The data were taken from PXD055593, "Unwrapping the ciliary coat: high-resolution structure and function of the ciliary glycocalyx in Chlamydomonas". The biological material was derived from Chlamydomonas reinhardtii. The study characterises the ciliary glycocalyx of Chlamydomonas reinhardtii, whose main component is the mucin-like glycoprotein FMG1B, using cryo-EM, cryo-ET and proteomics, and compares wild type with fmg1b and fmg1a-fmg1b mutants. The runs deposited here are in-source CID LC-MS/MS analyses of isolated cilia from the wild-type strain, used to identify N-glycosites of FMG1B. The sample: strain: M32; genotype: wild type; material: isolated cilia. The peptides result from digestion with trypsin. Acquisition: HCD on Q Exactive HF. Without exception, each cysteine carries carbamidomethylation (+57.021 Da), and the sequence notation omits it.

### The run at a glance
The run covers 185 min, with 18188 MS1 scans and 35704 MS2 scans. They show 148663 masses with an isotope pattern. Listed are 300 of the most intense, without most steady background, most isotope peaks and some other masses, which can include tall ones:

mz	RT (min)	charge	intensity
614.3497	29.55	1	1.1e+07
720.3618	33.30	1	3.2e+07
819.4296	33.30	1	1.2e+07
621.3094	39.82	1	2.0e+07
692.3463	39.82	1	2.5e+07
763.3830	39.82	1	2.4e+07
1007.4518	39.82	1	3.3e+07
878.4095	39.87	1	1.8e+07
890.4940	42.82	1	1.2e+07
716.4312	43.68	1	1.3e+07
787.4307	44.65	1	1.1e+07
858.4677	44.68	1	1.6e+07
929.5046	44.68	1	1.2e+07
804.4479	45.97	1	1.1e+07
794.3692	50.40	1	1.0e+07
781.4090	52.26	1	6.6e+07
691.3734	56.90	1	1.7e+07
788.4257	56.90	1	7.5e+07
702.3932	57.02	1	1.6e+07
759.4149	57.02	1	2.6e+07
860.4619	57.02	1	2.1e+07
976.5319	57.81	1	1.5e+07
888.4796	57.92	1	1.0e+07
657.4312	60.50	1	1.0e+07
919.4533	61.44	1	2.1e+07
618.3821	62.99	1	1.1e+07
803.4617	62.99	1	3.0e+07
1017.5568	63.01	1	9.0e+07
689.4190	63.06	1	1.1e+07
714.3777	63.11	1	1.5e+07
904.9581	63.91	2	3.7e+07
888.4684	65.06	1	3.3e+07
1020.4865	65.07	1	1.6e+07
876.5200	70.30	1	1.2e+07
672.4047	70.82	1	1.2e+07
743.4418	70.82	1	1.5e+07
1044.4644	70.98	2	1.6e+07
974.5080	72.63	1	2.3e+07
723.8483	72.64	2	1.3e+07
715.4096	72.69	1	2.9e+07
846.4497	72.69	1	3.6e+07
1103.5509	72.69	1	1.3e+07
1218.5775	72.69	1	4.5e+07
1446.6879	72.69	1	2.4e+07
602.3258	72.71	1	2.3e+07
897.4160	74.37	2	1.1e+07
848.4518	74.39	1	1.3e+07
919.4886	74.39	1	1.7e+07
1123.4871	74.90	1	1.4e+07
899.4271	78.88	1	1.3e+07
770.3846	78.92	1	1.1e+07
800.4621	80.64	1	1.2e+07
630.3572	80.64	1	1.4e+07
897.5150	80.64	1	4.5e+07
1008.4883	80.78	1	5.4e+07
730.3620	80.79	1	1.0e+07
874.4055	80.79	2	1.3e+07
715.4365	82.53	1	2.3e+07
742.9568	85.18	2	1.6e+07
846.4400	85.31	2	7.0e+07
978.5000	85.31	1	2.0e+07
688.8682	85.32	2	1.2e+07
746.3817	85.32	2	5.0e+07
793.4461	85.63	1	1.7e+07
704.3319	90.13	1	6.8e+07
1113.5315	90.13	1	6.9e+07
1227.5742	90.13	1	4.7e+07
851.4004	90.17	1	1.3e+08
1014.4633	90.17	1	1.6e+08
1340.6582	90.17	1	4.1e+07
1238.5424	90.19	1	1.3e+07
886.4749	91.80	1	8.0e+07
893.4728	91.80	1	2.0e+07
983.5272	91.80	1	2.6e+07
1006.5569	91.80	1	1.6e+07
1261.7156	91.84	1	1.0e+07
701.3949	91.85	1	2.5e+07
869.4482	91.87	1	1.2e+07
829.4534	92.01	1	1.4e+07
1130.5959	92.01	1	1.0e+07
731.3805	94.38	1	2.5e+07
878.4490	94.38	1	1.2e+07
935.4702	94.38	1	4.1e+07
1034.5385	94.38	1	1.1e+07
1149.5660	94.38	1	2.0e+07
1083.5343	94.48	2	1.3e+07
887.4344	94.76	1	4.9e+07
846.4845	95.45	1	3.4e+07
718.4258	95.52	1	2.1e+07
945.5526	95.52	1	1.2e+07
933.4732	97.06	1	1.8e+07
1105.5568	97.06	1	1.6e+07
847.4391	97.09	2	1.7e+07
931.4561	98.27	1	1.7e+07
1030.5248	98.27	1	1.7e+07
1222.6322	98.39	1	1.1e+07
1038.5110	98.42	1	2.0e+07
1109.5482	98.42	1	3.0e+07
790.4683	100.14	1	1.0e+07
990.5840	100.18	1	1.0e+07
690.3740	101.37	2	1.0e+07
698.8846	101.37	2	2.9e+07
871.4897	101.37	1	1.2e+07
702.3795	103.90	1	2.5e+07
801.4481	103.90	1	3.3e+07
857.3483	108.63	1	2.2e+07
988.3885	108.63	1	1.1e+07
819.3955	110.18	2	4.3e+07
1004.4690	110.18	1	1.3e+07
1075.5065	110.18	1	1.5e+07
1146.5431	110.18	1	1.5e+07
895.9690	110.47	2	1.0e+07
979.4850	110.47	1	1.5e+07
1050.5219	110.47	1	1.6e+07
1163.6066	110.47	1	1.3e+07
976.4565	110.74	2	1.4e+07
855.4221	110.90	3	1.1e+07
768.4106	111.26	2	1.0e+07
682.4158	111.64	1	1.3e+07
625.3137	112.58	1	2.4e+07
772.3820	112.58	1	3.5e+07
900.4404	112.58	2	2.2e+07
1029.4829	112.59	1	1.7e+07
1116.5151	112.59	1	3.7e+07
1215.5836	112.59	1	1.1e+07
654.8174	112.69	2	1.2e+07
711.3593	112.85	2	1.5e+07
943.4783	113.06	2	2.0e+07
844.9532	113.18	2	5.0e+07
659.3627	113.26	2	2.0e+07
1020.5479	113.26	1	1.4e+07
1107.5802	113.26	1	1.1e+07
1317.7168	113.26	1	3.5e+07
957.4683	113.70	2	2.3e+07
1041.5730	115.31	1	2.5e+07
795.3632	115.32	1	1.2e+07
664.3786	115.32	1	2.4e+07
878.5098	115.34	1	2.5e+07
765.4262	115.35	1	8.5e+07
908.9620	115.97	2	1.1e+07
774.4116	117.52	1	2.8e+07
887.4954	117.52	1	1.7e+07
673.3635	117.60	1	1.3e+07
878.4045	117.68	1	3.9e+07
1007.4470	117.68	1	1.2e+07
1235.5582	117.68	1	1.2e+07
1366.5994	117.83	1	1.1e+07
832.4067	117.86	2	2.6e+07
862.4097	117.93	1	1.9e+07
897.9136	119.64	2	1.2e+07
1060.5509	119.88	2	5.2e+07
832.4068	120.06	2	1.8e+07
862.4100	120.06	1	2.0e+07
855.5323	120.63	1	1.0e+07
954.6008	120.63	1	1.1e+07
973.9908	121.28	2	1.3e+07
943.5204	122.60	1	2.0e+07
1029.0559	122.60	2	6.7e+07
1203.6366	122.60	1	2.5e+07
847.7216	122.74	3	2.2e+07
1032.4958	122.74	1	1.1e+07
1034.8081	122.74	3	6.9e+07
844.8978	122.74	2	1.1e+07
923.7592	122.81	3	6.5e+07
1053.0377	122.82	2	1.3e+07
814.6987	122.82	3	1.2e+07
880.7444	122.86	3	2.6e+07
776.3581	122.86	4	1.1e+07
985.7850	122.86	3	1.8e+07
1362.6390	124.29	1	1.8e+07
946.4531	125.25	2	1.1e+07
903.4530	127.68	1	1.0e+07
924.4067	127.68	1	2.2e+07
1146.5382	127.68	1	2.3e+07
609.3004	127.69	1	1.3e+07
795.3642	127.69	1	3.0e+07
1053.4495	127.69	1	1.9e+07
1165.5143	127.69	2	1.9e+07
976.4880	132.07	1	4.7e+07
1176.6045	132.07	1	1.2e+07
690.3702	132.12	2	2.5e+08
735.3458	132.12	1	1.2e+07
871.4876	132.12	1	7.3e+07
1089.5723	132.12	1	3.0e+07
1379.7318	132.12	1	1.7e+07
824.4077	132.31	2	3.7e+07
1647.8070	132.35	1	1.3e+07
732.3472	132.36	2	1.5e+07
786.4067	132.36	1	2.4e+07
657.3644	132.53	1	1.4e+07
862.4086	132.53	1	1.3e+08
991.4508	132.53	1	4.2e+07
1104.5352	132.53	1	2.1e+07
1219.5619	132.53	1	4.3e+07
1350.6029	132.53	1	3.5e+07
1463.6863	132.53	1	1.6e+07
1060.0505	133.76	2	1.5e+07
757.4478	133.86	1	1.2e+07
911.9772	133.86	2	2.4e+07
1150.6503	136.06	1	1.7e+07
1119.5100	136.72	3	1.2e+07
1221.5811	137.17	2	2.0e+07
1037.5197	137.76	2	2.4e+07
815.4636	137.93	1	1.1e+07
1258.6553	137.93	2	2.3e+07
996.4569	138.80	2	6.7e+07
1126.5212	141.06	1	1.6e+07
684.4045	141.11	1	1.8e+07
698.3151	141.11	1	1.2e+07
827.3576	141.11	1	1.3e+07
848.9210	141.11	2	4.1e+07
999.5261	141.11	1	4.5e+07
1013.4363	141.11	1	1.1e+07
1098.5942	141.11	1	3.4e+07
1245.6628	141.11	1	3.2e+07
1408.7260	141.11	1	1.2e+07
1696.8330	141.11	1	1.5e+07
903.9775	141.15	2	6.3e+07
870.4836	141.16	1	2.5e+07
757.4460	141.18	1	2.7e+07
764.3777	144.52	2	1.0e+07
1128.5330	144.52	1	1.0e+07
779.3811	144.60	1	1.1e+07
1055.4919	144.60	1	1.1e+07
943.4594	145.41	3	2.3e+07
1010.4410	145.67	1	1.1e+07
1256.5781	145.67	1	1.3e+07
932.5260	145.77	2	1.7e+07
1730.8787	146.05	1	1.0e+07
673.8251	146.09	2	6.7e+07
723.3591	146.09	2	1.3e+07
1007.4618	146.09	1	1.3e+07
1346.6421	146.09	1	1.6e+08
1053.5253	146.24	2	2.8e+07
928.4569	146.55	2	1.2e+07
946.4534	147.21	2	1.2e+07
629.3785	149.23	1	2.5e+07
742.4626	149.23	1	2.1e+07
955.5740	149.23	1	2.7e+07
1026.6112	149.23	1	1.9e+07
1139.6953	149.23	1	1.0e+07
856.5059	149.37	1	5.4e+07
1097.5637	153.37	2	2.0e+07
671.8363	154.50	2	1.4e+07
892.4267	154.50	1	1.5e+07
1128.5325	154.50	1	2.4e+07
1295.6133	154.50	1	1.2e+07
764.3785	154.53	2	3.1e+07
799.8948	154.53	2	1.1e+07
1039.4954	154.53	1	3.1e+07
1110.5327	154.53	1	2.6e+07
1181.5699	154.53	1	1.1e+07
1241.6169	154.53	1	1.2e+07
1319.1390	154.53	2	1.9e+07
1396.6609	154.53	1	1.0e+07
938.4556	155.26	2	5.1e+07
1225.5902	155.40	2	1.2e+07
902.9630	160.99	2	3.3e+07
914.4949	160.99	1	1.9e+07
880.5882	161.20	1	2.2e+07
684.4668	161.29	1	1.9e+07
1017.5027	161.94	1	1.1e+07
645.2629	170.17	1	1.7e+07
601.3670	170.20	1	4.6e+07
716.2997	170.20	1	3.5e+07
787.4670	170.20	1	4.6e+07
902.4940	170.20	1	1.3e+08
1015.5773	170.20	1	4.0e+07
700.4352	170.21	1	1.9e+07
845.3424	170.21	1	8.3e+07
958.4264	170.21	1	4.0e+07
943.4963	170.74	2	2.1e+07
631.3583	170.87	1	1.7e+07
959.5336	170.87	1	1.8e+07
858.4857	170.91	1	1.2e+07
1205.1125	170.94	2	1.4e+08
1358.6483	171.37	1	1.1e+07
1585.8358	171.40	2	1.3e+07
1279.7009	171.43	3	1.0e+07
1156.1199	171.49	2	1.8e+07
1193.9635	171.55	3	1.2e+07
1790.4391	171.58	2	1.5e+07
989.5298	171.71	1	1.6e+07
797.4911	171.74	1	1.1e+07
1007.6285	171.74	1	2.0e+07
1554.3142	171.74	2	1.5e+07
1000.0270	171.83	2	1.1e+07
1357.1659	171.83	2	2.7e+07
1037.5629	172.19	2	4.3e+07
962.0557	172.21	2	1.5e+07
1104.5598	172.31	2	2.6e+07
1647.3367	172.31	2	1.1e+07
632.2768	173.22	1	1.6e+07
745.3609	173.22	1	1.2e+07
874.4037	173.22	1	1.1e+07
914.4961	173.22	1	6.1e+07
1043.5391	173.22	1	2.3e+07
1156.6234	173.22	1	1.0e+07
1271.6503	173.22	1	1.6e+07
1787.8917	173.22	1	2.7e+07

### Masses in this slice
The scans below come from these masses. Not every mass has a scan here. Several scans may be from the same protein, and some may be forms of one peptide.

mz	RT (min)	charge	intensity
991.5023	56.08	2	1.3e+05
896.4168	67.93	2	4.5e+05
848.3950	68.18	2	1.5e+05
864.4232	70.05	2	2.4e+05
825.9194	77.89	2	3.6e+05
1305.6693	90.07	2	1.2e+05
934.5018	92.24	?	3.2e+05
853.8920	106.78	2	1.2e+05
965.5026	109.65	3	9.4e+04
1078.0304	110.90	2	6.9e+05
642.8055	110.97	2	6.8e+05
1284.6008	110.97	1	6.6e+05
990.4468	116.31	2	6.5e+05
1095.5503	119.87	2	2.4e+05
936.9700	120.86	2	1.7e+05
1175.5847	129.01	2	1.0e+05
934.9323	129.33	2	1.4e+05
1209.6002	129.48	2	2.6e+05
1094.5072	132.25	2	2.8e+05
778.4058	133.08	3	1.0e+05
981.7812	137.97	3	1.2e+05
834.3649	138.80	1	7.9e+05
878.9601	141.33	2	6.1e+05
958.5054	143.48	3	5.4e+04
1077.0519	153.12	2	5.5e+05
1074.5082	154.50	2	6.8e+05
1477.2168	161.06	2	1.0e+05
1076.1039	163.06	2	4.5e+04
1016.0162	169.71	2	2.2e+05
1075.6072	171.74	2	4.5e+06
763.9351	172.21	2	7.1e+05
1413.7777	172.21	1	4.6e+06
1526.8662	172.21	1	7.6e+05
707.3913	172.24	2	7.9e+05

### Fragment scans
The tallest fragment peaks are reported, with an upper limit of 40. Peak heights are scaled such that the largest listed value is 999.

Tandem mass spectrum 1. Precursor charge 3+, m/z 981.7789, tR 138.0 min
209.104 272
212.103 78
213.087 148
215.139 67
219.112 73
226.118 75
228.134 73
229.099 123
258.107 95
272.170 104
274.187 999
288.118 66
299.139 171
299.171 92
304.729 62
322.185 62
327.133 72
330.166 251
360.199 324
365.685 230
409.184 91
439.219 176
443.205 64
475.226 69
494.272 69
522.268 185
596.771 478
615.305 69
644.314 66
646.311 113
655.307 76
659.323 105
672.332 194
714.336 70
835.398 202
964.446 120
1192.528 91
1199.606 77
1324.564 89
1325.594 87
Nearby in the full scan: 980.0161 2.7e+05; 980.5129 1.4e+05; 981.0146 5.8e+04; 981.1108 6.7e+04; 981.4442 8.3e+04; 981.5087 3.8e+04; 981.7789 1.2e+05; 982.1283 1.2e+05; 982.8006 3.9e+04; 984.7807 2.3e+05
Top candidate: HAEALHAFAEDVYYCSLEYGPEDVR at M+2 99%
Protein: Subunit of axonemal inner dynein (p38, A4PET3)
Annotation:
  274.187 y2
  615.305 y5
  672.332 y6
  835.398 y7
  964.446 y8
  1324.564 y11
  209.104 b2
  409.184 b4
  522.268 b5
  659.323 b6
  330.166 b6++
  365.685 b7++
  439.219 b8++
  1192.528 b11
  596.771 b11++
  646.311 b12++
  655.307 y6-NH3
  494.272 a5
  219.112 internal AF
  299.139 internal YY-CO
  322.185 internal ALH
  327.133 internal YY

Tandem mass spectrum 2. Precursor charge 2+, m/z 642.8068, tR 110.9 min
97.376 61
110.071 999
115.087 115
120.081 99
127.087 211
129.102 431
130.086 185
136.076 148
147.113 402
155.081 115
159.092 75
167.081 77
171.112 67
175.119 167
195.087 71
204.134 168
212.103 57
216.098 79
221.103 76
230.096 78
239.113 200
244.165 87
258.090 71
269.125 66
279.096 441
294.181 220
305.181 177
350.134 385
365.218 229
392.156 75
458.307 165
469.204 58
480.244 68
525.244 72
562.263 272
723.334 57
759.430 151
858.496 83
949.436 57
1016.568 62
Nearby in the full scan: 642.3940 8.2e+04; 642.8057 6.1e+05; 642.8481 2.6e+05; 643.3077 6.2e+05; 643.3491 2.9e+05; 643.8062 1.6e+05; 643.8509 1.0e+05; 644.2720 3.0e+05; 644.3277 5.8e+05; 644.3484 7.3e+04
Top candidate: PTHTTANPCTGK 85%
Protein: Elongation factor Tu, chloroplastic (CHLRE_12g498600v5, A0A2K3D3E1)
Annotation:
  147.113 y1
  204.134 y2
  305.181 y3
  562.263 y5
  949.436 y9
  723.334 b7
  129.102 y1-H2O
  130.086 y1-NH3
  171.112 a2
  110.071 imm(H)

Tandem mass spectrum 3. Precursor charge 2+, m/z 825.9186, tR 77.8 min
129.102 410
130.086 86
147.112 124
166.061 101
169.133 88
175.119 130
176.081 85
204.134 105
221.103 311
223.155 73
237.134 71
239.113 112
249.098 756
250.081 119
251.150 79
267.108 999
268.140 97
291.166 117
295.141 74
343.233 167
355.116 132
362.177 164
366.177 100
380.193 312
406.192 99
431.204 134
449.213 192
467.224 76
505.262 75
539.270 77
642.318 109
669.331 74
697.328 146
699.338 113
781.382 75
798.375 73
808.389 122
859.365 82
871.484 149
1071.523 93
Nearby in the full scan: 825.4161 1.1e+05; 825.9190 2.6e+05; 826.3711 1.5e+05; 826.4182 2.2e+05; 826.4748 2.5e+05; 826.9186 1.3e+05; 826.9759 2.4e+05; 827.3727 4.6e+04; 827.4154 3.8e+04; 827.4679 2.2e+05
Top candidate: EHLSIVICGHVDSGK 99%
Protein: Elongation factor Tu, chloroplastic (CHLRE_12g498600v5, A0A2K3D3E1)
Annotation:
  147.112 y1
  204.134 y2
  291.166 y3
  406.192 y4
  505.262 y5
  642.318 y6
  699.338 y7
  859.365 y8
  1071.523 y10
  267.108 b2
  380.193 b3
  467.224 b4
  129.102 y1-H2O
  130.086 y1-NH3
  249.098 b2-H2O
  362.177 b3-H2O
  449.213 b4-H2O
  239.113 a2
  223.155 internal HL-CO
  237.134 internal HV
  251.150 internal HL
  355.116 internal CGH

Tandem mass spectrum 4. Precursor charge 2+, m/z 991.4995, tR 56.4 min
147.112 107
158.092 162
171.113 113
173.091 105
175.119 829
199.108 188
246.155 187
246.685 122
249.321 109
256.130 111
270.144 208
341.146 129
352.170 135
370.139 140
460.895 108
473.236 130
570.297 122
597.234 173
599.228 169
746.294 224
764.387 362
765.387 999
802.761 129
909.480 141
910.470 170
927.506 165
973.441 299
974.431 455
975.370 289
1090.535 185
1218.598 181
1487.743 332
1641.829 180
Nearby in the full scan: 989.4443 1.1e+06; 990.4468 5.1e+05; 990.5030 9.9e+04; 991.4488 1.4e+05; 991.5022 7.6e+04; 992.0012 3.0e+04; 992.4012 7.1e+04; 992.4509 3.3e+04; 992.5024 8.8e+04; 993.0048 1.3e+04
Top candidate: TPAAGPPATGAATTSGGTAAPTR 90%
Protein: Flagellar associated protein (CHLRE_03g144887v5, A0A2K3DV63)
Annotation:
  175.119 y1
  1090.535 y12
  1218.598 y14
  1487.743 y17
  1641.829 y19
  199.108 b2
  270.144 b3
  764.387 b9
  158.092 y1-NH3
  171.113 a2

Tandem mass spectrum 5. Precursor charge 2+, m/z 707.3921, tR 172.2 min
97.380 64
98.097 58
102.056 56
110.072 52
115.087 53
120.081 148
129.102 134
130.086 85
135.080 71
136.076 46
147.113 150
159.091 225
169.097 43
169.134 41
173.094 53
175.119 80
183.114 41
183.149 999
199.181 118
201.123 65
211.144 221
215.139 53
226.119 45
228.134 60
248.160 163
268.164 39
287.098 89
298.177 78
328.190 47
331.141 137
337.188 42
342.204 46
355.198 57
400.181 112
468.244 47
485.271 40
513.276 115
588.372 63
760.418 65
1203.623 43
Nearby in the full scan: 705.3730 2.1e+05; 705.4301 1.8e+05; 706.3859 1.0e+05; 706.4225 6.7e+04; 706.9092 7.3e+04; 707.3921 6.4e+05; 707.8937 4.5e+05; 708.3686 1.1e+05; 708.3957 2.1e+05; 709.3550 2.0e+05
Top candidate: PISGWLGDNLITK 99%
Protein: Elongation factor Tu, chloroplastic (CHLRE_12g498600v5, A0A2K3D3E1)
Annotation:
  147.113 y1
  248.160 y2
  588.372 y5
  760.418 y7
  1203.623 y11
  211.144 b2
  298.177 b3
  355.198 b4
  129.102 y1-H2O
  130.086 y1-NH3
  337.188 b4-H2O
  183.149 a2
  183.114 internal IS-H2O
  201.123 internal IS
  215.139 internal IT
  228.134 internal NL
  287.098 internal GDN
  331.141 internal SGW
  400.181 internal LGDN
  159.091 imm(W)

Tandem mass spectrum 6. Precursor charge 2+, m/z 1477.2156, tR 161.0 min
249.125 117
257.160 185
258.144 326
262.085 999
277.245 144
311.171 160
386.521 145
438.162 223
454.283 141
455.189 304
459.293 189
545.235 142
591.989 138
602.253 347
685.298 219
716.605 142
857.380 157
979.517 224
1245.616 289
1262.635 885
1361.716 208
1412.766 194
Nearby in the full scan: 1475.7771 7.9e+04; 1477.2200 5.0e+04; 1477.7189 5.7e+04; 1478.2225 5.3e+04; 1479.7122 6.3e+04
Top candidate: NM[Oxidation]ISGAAQADVCLLMVPADGNFTTAIQK at M+1 45%; NM[Oxidation]ISGAAQ[Deamidated]ADVCLLMVPADGNFTTAIQK 10%
Protein: Elongation factor Tu, chloroplastic (CHLRE_12g498600v5, A0A2K3D3E1), if the peptide is right
Annotation (first sequence):
  459.293 y4
  979.517 y9
  1262.635 y12
  1361.716 y13
  262.085 b2
  257.160 y2-H2O
  258.144 y2-NH3
  1245.616 y12-NH3
  311.171 b3-CH4SO
  249.125 internal FT
  455.189 internal PADGN
  602.253 internal PADGNF

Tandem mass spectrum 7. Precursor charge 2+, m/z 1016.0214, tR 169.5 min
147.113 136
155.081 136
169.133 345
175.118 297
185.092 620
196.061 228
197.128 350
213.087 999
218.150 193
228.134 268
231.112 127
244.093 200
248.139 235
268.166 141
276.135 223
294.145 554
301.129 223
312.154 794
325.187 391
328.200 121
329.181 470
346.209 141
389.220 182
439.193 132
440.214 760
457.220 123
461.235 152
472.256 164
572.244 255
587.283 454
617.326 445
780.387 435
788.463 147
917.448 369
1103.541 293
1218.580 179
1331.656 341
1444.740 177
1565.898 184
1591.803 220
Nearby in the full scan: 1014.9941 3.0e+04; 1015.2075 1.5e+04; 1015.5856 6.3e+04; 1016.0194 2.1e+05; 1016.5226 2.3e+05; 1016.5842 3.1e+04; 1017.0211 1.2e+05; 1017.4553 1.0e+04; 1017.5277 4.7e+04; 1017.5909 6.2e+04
Top candidate: DPVQFIIDSVHYGVDQAK 99%
Protein: EF-hand domain-containing protein (CHLRE_01g034550v5, A0A2K3E6Z0)
Annotation:
  147.113 y1
  218.150 y2
  346.209 y3
  461.235 y4
  617.326 y6
  780.387 y7
  917.448 y8
  1103.541 y10
  1218.580 y11
  1331.656 y12
  1444.740 y13
  1591.803 y14
  213.087 b2
  312.154 b3
  440.214 b4
  587.283 b5
  328.200 y3-H2O
  329.181 y3-NH3
  294.145 b3-H2O
  185.092 a2
  169.133 internal PV-CO
  197.128 internal PV
  228.134 internal VQ
  244.093 internal DQ
  248.139 internal QF-CO
  276.135 internal QF
  301.129 internal HY
  325.187 internal PVQ
  389.220 internal QFI
  439.193 internal DSVH
  457.220 internal VHYG
  472.256 internal PVQF

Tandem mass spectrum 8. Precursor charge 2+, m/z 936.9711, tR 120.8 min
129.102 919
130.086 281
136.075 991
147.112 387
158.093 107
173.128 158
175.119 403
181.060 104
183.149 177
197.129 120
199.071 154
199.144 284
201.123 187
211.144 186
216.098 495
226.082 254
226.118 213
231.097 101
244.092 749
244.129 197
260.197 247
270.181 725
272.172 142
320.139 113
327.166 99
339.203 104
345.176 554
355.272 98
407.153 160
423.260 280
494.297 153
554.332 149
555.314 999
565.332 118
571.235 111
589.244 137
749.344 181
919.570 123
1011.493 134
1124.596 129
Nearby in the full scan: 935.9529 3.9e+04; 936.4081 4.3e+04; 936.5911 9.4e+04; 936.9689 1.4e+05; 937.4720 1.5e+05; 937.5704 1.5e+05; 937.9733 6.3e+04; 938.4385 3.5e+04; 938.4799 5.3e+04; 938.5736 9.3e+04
Top candidate: NEYDKVISETEAAYLK 99%
Protein: Microtubule nucleation factor SSNA1 (SSNA1, Q9XF62)
Annotation:
  147.112 y1
  260.197 y2
  423.260 y3
  494.297 y4
  565.332 y5
  1011.493 y9
  244.092 b2
  407.153 b3
  749.344 b6
  129.102 y1-H2O
  130.086 y1-NH3
  226.082 b2-H2O
  216.098 a2
  173.128 internal IS-CO
  201.123 internal IS
  231.097 internal ET
  244.129 internal DK
  136.075 imm(Y)

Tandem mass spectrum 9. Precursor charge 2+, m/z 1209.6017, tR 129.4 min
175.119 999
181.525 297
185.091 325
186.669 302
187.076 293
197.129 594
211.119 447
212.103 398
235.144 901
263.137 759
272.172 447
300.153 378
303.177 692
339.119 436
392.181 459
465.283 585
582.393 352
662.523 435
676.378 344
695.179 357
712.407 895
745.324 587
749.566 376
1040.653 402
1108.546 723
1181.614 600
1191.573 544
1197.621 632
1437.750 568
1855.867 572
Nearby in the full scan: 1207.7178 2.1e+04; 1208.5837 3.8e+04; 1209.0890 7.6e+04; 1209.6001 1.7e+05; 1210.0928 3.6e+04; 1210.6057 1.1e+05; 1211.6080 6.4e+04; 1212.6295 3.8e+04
Top candidate: YVEVALGEQDDGDELAGPLAAGAR at M+2 80%; YVEVALGEQ[Deamidated]DDGDELAGPLAAGAR at M+1 5%
Protein: Flagellar associated protein (CHLRE_03g144887v5, A0A2K3DV63)
Annotation (first sequence):
  175.119 y1
  303.177 y3
  712.407 y8
  1197.621 y13
  263.137 b2
  392.181 b3
  235.144 a2
  300.153 internal EVA

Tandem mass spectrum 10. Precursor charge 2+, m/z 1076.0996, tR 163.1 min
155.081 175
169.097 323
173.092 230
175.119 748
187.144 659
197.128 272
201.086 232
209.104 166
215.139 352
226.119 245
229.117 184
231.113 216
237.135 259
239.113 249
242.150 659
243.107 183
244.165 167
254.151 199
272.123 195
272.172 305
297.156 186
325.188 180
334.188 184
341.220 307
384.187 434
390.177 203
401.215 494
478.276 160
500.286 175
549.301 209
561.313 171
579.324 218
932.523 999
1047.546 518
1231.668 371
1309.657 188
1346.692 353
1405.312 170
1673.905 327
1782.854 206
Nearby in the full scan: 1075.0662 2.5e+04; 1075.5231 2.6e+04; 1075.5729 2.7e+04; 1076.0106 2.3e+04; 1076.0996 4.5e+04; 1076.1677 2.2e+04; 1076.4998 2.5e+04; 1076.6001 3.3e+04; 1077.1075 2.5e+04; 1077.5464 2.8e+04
Top candidate: IQVHTLLDALN[Deamidated]SFVVVPER 99%
Protein: Elongation factor Tu, chloroplastic (CHLRE_12g498600v5, A0A2K3D3E1)
Annotation:
  175.119 y1
  401.215 y3
  500.286 y4
  932.523 y8
  1047.546 y9
  1231.668 y11
  1346.692 y12
  1673.905 y15
  242.150 b2
  341.220 b3
  478.276 b4
  579.324 b5
  384.187 y3-NH3
  561.313 b5-H2O
  187.144 internal TL-CO
  197.128 internal VP
  215.139 internal TL
  229.117 internal LD
  237.135 internal VH
  239.113 internal HT

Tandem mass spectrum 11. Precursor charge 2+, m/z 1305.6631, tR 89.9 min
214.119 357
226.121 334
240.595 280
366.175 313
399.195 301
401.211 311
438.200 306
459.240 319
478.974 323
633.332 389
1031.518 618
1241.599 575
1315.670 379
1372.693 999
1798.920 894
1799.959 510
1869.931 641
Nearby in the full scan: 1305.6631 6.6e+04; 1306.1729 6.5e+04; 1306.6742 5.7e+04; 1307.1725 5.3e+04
Top candidate: AAAVGGAGSVAGGGGVVGGAGVGGGGAVGSGTVGR 60%
Protein: Long flagella protein LF4 (LF4, Q7X678), if the peptide is right
Annotation:
  633.332 y7
  1031.518 y13
  1315.670 y17
  1372.693 y18
  1798.920 y24
  1869.931 y25
  214.119 b3

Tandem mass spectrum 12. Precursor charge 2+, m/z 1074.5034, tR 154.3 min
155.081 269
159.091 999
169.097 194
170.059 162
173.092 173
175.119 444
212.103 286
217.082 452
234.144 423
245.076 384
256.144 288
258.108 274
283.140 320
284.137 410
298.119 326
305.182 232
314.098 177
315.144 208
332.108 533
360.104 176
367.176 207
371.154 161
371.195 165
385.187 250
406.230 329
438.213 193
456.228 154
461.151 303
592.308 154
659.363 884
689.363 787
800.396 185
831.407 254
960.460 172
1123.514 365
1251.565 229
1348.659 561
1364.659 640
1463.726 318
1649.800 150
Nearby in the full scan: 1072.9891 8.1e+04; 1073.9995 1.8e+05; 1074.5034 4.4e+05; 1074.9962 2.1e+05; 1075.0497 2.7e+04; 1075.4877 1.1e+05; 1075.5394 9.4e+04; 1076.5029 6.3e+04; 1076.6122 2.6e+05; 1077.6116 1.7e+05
Top candidate: AGPGSEWVLQYEGDWIQGR 90%
Protein: Uncharacterized protein (CHLRE_13g567363v5, A0A2K3CZD8)
Annotation:
  175.119 y1
  659.363 y5
  831.407 y7
  960.460 y8
  1123.514 y9
  1251.565 y10
  1364.659 y11
  1463.726 y12
  1649.800 y13
  283.140 b4
  212.103 internal GPG
  371.154 internal PGSE
  159.091 imm(W)

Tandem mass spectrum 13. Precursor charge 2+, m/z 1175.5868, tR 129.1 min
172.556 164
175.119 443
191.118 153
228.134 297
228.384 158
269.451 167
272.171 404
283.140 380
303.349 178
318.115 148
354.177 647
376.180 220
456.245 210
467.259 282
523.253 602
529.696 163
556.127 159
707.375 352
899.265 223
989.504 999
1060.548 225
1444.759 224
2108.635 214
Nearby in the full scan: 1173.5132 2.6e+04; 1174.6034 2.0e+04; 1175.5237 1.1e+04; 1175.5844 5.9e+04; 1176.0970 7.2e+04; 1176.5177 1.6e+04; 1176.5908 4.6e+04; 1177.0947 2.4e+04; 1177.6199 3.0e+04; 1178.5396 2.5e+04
Top candidate: GVAFSTNTGAPSSLAPGQAIFNDK 90%
Protein: Uncharacterized protein (CHLRE_02g105300v5, A8I471)
Annotation:
  376.180 y3
  523.253 y4
  707.375 y6
  989.504 y9
  1060.548 y10
  1444.759 y14
  228.134 b3
  283.140 internal PGQ
  354.177 internal APGQ
  456.245 internal PSSLA

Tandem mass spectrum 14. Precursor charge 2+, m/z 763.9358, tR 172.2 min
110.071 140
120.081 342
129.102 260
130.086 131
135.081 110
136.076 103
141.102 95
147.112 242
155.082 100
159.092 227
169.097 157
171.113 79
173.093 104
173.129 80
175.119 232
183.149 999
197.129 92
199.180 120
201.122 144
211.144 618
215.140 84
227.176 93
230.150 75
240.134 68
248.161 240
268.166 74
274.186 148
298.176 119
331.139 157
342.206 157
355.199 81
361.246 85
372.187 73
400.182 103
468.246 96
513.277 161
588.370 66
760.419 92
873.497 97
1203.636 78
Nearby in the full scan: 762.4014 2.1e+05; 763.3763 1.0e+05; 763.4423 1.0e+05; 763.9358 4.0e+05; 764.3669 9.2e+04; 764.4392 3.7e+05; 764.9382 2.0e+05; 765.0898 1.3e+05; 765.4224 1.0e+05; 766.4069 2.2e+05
Against scan 5, the neutral mass is about 113.09 Da heavier. The two peak together, so the shorter may have broken off the longer in the ion source. Recurring here: scan 5's y1, y2, y5, y7 and y11.
Top candidate: LPISGWLGDNLITK 99%
Protein: Elongation factor Tu, chloroplastic (CHLRE_12g498600v5, A0A2K3D3E1)
Annotation:
  147.112 y1
  248.161 y2
  361.246 y3
  588.370 y5
  760.419 y7
  873.497 y8
  1203.636 y11
  211.144 b2
  129.102 y1-H2O
  130.086 y1-NH3
  230.150 y2-H2O
  183.149 a2
  171.113 internal LG
  173.129 internal IS-CO
  197.129 internal IT-H2O
  199.180 internal LI-CO
  201.122 internal IS
  215.140 internal IT
  227.176 internal LI
  298.176 internal PIS
  331.139 internal SGW
  355.199 internal PISG
  400.182 internal LGDN
  159.092 imm(W)

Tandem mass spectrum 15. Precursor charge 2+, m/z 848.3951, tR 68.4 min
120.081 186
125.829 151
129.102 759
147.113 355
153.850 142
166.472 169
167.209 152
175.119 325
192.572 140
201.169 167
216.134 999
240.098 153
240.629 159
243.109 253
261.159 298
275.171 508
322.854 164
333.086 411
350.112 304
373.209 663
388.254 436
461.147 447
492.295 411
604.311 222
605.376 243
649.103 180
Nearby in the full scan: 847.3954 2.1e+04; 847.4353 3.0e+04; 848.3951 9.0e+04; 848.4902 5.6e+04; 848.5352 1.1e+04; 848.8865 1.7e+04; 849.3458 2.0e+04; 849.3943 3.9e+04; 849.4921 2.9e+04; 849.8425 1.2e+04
Top candidate: none found

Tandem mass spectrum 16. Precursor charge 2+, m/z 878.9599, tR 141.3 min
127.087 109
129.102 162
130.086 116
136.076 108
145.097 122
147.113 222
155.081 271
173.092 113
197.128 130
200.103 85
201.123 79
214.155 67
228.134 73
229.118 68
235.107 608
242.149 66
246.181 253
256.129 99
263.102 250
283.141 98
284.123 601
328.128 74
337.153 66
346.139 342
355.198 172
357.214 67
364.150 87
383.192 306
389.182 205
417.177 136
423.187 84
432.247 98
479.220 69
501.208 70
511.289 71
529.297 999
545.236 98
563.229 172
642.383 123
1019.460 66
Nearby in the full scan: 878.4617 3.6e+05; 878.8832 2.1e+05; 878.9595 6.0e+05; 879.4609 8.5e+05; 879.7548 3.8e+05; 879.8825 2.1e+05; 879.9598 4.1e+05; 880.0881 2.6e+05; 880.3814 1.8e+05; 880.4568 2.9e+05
Top candidate: DFT[Dehydrated]AQIQTLDIPGEVK 40%; DFTAQIQTLD[Dehydrated]IPGEVK 25%; DFTAQIQT[Dehydrated]LDIPGEVK 20%
Protein: Elongation factor Tu, chloroplastic (CHLRE_12g498600v5, A0A2K3D3E1)
Annotation (first sequence):
  147.113 y1
  246.181 y2
  432.247 y4
  529.297 y5
  642.383 y6
  263.102 b2
  346.139 b3
  417.177 b4
  545.236 b5
  129.102 y1-H2O
  130.086 y1-NH3
  357.214 y3-H2O
  511.289 y5-H2O
  328.128 b3-H2O
  235.107 a2
  389.182 a4
  127.087 internal T[Dehydrated]A-CO
  155.081 internal T[Dehydrated]A
  200.103 internal AQ
  201.123 internal LD-CO
  214.155 internal QI-CO
  229.118 internal LD
  242.149 internal QI
  283.141 internal T[Dehydrated]AQ
  284.123 internal PGE
  383.192 internal DIPG

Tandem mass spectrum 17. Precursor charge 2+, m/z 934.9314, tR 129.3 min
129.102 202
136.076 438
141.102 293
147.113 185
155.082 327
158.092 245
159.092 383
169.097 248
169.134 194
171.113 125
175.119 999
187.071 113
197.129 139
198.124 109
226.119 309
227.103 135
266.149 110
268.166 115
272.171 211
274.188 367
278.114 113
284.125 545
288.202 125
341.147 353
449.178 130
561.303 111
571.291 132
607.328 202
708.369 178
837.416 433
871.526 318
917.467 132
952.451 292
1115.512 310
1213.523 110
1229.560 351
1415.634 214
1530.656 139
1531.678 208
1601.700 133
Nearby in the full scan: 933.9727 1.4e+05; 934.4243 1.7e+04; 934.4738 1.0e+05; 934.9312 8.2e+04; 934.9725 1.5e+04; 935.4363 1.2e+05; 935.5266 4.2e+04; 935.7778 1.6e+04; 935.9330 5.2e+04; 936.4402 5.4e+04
Top candidate: IGPADWNYDETMSTLR 99%
Protein: Kinesin-like protein FLA10 (FLA10, P46869)
Annotation:
  175.119 y1
  288.202 y2
  607.328 y5
  708.369 y6
  837.416 y7
  952.451 y8
  1115.512 y9
  1229.560 y10
  1415.634 y11
  1530.656 y12
  1601.700 y13
  171.113 b2
  268.166 b3
  158.092 y1-NH3
  141.102 internal PA-CO
  155.082 internal GP
  169.097 internal PA
  187.071 internal AD
  226.119 internal GPA
  278.114 internal NY
  284.125 internal PAD
  341.147 internal GPAD
  136.076 imm(Y)
  159.092 imm(W)

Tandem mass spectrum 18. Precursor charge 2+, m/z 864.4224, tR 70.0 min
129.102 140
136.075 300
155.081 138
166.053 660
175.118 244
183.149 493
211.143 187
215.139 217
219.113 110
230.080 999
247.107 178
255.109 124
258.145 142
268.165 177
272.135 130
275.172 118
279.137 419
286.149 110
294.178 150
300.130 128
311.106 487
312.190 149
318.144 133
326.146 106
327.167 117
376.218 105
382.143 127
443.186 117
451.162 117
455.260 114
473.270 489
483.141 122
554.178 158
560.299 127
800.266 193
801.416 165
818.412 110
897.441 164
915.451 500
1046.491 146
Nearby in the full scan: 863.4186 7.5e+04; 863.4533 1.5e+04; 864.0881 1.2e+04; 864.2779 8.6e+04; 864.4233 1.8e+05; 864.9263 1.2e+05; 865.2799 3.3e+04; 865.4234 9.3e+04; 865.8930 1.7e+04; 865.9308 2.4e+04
Top candidate: AAGGGGPITMPSGGGSPTQK 90%
Protein: Kinesin-like protein FLA10 (FLA10, P46869)
Annotation:
  275.172 y2
  376.218 y3
  473.270 y4
  560.299 y5
  915.451 y10
  1046.491 y11
  129.102 y1-H2O
  258.145 y2-NH3
  455.260 y4-H2O
  897.441 y10-H2O
  268.165 internal GPI
  294.178 internal PIT-H2O
  312.190 internal PIT
  327.167 internal PTQ
  443.186 internal PSGGGS

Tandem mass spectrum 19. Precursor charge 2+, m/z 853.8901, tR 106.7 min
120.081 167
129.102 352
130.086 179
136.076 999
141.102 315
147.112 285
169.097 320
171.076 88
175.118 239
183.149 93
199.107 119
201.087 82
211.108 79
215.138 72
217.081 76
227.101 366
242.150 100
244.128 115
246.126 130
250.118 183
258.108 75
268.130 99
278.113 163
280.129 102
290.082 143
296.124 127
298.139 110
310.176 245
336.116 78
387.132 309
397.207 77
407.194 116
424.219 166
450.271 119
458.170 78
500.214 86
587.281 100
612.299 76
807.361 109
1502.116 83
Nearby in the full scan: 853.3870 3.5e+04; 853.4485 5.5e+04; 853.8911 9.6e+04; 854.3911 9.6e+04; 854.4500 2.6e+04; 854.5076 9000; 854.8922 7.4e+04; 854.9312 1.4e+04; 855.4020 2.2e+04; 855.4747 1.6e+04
Top candidate: APECLLTDGYYNYK 99%
Protein: Long flagella protein LF4 (LF4, Q7X678)
Annotation:
  147.112 y1
  310.176 y2
  424.219 y3
  587.281 y4
  807.361 y6
  169.097 b2
  298.139 b3
  458.170 b4
  129.102 y1-H2O
  130.086 y1-NH3
  407.194 y3-NH3
  280.129 b3-H2O
  141.102 a2
  199.107 internal PE-CO
  215.138 internal LT
  217.081 internal TD
  227.101 internal PE
  250.118 internal YN-CO
  278.113 internal YN
  290.082 internal EC
  336.116 internal DGY
  387.132 internal PEC
  500.214 internal PECL
  136.076 imm(Y)

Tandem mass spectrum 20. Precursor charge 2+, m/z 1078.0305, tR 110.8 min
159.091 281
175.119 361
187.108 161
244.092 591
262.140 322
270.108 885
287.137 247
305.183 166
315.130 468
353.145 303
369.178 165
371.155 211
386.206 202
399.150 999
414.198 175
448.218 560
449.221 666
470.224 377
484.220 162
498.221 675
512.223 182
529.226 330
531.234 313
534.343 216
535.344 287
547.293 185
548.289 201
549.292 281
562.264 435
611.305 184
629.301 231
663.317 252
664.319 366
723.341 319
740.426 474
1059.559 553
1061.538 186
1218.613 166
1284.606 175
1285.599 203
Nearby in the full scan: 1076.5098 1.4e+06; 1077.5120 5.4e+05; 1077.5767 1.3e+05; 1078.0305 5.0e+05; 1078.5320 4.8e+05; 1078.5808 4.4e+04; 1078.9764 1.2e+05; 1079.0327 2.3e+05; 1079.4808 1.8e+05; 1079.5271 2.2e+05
Top candidate: PGDEVIFLPTHTTANPCTGK 90%
Protein: Elongation factor Tu, chloroplastic (CHLRE_12g498600v5, A0A2K3D3E1)
Annotation:
  305.183 y3
  562.264 y5
  1284.606 y12
  270.108 b3
  399.150 b4
  498.221 b5
  611.305 b6
  187.108 y2-NH3
  371.155 a4
  470.224 a5
  287.137 internal TAN
  1285.599 y12 M+1

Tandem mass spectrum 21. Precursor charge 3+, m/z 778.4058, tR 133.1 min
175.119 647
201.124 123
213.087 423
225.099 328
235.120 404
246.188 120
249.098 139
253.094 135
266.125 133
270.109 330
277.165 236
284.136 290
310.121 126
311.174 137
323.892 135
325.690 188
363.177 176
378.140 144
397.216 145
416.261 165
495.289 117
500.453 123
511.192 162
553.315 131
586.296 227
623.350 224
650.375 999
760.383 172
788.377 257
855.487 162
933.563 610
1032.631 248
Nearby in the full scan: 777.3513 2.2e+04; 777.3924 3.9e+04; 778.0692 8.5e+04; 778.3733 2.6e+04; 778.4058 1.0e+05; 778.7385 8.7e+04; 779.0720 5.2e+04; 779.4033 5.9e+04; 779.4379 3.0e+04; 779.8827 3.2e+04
Top candidate: HSFTLMAAGDGPDVGLLPHQLR at M+1 90%
Protein: Uncharacterized protein (CHLRE_13g567363v5, A0A2K3CZD8)
Annotation:
  175.119 y1
  416.261 y3
  553.315 y4
  277.165 y4++
  650.375 y5
  325.690 y5++
  933.563 y8
  1032.631 y9
  225.099 b2
  586.296 b5
  788.377 b7
  760.383 a7
  213.087 internal PD
  235.120 internal PH
  266.125 internal HQ
  270.109 internal DGP
  363.177 internal PHQ

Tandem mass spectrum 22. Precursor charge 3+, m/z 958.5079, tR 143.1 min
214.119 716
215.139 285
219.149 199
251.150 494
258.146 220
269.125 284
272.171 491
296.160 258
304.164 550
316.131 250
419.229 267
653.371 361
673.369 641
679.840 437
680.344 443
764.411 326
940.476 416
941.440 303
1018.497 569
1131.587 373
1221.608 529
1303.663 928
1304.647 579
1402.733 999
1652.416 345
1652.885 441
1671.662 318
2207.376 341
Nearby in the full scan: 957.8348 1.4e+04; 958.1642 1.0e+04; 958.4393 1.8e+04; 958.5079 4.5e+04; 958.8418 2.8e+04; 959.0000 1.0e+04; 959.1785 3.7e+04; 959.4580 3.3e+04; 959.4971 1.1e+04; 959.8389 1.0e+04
Top candidate: AAALGSGHVTVGEAHLVTALACIQLEER 90%
Protein: Subunit of axonemal inner dynein (p38, A4PET3)
Annotation:
  304.164 y2
  1018.497 y8
  1131.587 y9
  1303.663 y11
  1402.733 y12
  1652.885 y14
  214.119 b3
  764.411 b9
  1221.608 b14
  679.840 b15++
  251.150 internal HL
  258.146 internal LGS
  680.344 b15++ M+1

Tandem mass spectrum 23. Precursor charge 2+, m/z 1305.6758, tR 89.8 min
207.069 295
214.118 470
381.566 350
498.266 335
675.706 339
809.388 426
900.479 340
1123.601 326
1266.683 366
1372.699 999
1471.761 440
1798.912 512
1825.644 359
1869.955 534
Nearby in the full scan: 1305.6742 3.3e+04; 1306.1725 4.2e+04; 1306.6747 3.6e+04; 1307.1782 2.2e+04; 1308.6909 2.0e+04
Top candidate: AAAVGGAGSVAGGGGVVGGAGVGGGGAVGSGTVGR 60%
Protein: Long flagella protein LF4 (LF4, Q7X678), if the peptide is right
Annotation:
  1372.699 y18
  1471.761 y19
  1798.912 y24
  1869.955 y25
  214.118 b3
  498.266 b7

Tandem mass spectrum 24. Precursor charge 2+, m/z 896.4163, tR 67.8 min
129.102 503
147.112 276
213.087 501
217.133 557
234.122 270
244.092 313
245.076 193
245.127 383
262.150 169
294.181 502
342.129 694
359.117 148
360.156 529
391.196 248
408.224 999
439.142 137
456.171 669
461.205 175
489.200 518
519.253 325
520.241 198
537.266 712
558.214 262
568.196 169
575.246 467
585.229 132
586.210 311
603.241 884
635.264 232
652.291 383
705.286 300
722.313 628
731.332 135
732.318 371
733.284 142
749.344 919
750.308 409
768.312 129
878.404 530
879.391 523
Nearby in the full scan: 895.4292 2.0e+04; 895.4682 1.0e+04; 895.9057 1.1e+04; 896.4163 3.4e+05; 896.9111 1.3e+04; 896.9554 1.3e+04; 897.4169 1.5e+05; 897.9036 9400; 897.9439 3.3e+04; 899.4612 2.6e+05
Top candidate: unassigned

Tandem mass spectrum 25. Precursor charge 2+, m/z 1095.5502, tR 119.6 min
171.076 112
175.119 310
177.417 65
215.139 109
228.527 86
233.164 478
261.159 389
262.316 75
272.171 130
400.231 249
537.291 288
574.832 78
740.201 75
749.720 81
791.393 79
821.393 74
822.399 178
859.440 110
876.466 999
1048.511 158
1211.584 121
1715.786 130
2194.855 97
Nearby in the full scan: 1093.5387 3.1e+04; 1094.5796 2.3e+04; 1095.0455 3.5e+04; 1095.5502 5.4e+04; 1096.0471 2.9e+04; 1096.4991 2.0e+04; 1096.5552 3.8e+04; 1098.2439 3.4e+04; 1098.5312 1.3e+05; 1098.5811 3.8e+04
Top candidate: FLITSTSEVYGDPLEHPQR at M+1 90%
Protein: UDP-glucuronate decarboxylase (CHLRE_03g169400v5, A8IEW6)
Annotation:
  175.119 y1
  400.231 y3
  537.291 y4
  876.466 y7
  1048.511 y9
  1211.584 y10
  261.159 b2
  859.440 y7-NH3
  233.164 a2
  215.139 internal IT

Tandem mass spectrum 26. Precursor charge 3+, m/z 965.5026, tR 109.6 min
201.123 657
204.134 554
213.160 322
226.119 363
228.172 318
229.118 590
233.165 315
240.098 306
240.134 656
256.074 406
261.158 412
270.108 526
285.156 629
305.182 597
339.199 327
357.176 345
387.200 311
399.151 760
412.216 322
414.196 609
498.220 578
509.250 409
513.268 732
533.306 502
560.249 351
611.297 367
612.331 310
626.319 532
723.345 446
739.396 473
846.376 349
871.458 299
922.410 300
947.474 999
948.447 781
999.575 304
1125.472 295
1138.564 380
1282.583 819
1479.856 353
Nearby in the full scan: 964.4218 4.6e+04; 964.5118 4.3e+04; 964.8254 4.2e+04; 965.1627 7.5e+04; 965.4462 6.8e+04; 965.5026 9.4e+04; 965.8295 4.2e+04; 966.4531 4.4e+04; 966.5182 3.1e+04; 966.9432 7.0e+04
Top candidate: VEQGVVKPGDEVIFLPTHTTANPCTGK 90%
Protein: Elongation factor Tu, chloroplastic (CHLRE_12g498600v5, A0A2K3D3E1)
Annotation:
  204.134 y2
  305.182 y3
  229.118 b2
  357.176 b3
  414.196 b4
  513.268 b5
  612.331 b6
  1138.564 b11
  201.123 a2
  270.108 internal PGD
  285.156 internal QGV
  399.151 internal PGDE
  498.220 internal PGDEV

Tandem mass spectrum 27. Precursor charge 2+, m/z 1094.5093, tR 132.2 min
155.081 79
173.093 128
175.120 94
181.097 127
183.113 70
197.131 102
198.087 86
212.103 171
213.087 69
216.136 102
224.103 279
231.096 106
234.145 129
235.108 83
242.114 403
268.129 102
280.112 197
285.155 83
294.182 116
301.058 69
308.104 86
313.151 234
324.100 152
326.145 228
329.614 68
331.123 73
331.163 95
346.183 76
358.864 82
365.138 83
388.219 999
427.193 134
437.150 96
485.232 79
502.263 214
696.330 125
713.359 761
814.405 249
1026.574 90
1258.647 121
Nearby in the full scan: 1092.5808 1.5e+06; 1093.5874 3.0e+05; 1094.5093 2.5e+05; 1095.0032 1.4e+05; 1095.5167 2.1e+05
Top candidate: GTTAYCFETMLVTPNNPGSK 90%
Protein: Pherophorin-C1 protein (Q3HTK6)
Annotation:
  234.145 y2
  388.219 y4
  502.263 y5
  713.359 y7
  814.405 y8
  1258.647 y12
  331.163 b4
  216.136 y2-H2O
  485.232 y5-NH3
  696.330 y7-NH3
  242.114 b3-H2O
  313.151 b4-H2O
  155.081 internal PG
  173.093 internal TA
  212.103 internal PN
  213.087 internal ET-H2O
  231.096 internal ET
  235.108 internal AY
  280.112 internal CF-CO
  308.104 internal CF
  324.100 internal YC
  326.145 internal PNN
  427.193 internal TPNN
  437.150 internal CFE

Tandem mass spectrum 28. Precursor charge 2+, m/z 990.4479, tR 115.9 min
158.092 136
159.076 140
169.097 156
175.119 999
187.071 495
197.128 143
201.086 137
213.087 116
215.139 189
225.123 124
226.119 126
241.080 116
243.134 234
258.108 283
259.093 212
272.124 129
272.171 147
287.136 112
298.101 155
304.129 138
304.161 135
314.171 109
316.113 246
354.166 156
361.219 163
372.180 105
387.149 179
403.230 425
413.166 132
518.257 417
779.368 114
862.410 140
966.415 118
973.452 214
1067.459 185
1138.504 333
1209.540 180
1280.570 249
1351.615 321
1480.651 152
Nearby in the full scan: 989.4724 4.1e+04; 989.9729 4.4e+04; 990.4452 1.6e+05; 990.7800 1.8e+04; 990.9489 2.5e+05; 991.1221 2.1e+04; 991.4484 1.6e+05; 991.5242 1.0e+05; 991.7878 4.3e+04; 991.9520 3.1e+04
Top candidate: AGEELEAAAATFGEDDVER 99%
Protein: Subunit of axonemal inner dynein (p38, A4PET3)
Annotation:
  175.119 y1
  304.161 y2
  403.230 y3
  518.257 y4
  966.415 y8
  1067.459 y9
  1138.504 y10
  1209.540 y11
  1280.570 y12
  1351.615 y13
  1480.651 y14
  258.108 b3
  387.149 b4
  158.092 y1-NH3
  287.136 y2-NH3
  159.076 internal GE-CO
  187.071 internal GE
  201.086 internal EA
  215.139 internal EL-CO
  225.123 internal EL-H2O
  241.080 internal EE-H2O
  243.134 internal EL
  259.093 internal EE
  272.124 internal EAA
  298.101 internal GEE-H2O
  314.171 internal LEA
  316.113 internal GEE

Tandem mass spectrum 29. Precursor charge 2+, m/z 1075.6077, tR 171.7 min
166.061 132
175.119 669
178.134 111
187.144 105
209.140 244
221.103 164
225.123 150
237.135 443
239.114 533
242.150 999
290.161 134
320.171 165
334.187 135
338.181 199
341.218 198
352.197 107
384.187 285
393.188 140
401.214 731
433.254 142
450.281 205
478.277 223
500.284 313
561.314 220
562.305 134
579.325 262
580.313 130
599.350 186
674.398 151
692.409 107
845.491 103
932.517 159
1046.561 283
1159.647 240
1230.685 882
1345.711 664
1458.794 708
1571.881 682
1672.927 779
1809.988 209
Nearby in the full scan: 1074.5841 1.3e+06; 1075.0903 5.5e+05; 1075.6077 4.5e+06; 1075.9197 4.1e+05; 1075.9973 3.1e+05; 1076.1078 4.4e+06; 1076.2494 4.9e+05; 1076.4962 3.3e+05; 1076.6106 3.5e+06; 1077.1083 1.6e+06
Against scan 10, this peptide measures about 0.98 Da lighter. Recurring here: that scan's b2, b3, b4, b5, y1, y3, y4 and y8. Shifted by that mass: scan 10's y9 to 1046.561, y11 to 1230.685, y12 to 1345.711, y15 to 1672.927.
Top candidate: IQVHTLLDALNSFVVVPER 99%
Protein: Elongation factor Tu, chloroplastic (CHLRE_12g498600v5, A0A2K3D3E1)
Annotation:
  175.119 y1
  401.214 y3
  500.284 y4
  599.350 y5
  845.491 y7
  932.517 y8
  1046.561 y9
  1159.647 y10
  1230.685 y11
  1345.711 y12
  1458.794 y13
  1571.881 y14
  1672.927 y15
  1809.988 y16
  242.150 b2
  341.218 b3
  478.277 b4
  579.325 b5
  692.409 b6
  384.187 y3-NH3
  225.123 b2-NH3
  561.314 b5-H2O
  674.398 b6-H2O
  450.281 a4
  209.140 internal VH-CO
  221.103 internal HT-H2O
  237.135 internal VH
  239.114 internal HT
  320.171 internal VHT-H2O
  334.187 internal HTL-H2O
  338.181 internal VHT
  352.197 internal HTL

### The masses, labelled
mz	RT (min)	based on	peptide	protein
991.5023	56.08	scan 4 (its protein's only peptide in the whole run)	TPAAGPPATGAATTSGGTAAPTR	Flagellar associated protein (A0A2K3DV63) (rests on one peptide)
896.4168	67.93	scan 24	unassigned	-
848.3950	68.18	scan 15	unassigned	-
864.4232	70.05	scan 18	AAGGGGPITMPSGGGSPTQK	FLA10
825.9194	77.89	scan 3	EHLSIVICGHVDSGK	Elongation factor Tu, chloroplastic (A0A2K3D3E1)
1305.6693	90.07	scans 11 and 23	AAAVGGAGSVAGGGGVVGGAGVGGGGAVGSGTVGR (uncertain)	LF4, if the peptide is right
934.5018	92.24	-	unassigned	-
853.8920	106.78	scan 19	APECLLTDGYYNYK	LF4
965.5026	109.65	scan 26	VEQGVVKPGDEVIFLPTHTTANPCTGK	Elongation factor Tu, chloroplastic (A0A2K3D3E1)
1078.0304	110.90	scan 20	PGDEVIFLPTHTTANPCTGK	Elongation factor Tu, chloroplastic (A0A2K3D3E1)
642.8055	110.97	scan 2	PTHTTANPCTGK	Elongation factor Tu, chloroplastic (A0A2K3D3E1)
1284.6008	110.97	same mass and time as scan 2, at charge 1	PTHTTANPCTGK	Elongation factor Tu, chloroplastic (A0A2K3D3E1)
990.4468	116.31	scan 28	AGEELEAAAATFGEDDVER	p38
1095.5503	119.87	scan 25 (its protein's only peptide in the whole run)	FLITSTSEVYGDPLEHPQR at M+1	UDP-glucuronate decarboxylase (A8IEW6) (rests on one peptide)
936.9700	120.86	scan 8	NEYDKVISETEAAYLK	SSNA1
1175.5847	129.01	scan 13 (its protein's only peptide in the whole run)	GVAFSTNTGAPSSLAPGQAIFNDK	Uncharacterized protein (A8I471) (rests on one peptide)
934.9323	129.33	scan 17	IGPADWNYDETMSTLR	FLA10
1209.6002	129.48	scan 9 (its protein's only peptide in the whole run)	YVEVALGEQDDGDELAGPLAAGAR at M+2 (uncertain)	Flagellar associated protein (A0A2K3DV63) (rests on one peptide)
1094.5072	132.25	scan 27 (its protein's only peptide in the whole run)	GTTAYCFETMLVTPNNPGSK	Pherophorin-C1 protein (Q3HTK6) (rests on one peptide)
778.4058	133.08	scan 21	HSFTLMAAGDGPDVGLLPHQLR at M+1	Uncharacterized protein (A0A2K3CZD8)
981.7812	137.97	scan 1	HAEALHAFAEDVYYCSLEYGPEDVR at M+2	p38
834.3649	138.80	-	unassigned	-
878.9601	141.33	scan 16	DFT[Dehydrated]AQIQTLDIPGEVK (site uncertain)	Elongation factor Tu, chloroplastic (A0A2K3D3E1)
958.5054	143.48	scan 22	AAALGSGHVTVGEAHLVTALACIQLEER	p38
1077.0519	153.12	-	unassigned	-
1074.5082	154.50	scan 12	AGPGSEWVLQYEGDWIQGR	Uncharacterized protein (A0A2K3CZD8)
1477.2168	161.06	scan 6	NM[Oxidation]ISGAAQADVCLLMVPADGNFTTAIQK at M+1 (only a guess)	Elongation factor Tu, chloroplastic (A0A2K3D3E1), if the peptide is right
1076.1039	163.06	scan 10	IQVHTLLDALN[Deamidated]SFVVVPER	Elongation factor Tu, chloroplastic (A0A2K3D3E1)
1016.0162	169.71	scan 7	DPVQFIIDSVHYGVDQAK	EF-hand domain-containing protein (A0A2K3E6Z0)
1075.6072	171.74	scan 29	IQVHTLLDALNSFVVVPER	Elongation factor Tu, chloroplastic (A0A2K3D3E1)
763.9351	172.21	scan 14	LPISGWLGDNLITK	Elongation factor Tu, chloroplastic (A0A2K3D3E1)
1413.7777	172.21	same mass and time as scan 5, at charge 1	PISGWLGDNLITK	Elongation factor Tu, chloroplastic (A0A2K3D3E1)
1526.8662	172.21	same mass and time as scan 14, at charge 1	LPISGWLGDNLITK	Elongation factor Tu, chloroplastic (A0A2K3D3E1)
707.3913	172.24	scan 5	PISGWLGDNLITK	Elongation factor Tu, chloroplastic (A0A2K3D3E1)

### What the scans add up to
- Scans 1, 22 and 28: 3 peptides of Subunit of axonemal inner dynein (p38, A4PET3). These scans cover residues 214-238, 315-342 and 345-363 of its 380 residues.
- Scans 2, 3, 5, 10, 14, 16, 20, 26 and 29: 8 peptides of Elongation factor Tu, chloroplastic (CHLRE_12g498600v5, A0A2K3D3E1). These scans cover residues 45-59, 241-254, 274-292, 319-345 and 397-412 of its 502 residues. Scan 6 may belong here too.
- Scans 4 and 9: 2 peptides of Flagellar associated protein (CHLRE_03g144887v5, A0A2K3DV63). These scans cover residues 1233-1256 and 2231-2253 of its 2974 residues.
- Scans 12 and 21: 2 peptides of Uncharacterized protein (CHLRE_13g567363v5, A0A2K3CZD8). These scans cover residues 124-142 and 287-308 of its 490 residues.
- Scans 17 and 18: 2 peptides of Kinesin-like protein FLA10 (FLA10, P46869). These scans cover residues 330-345 and 386-405 of its 786 residues.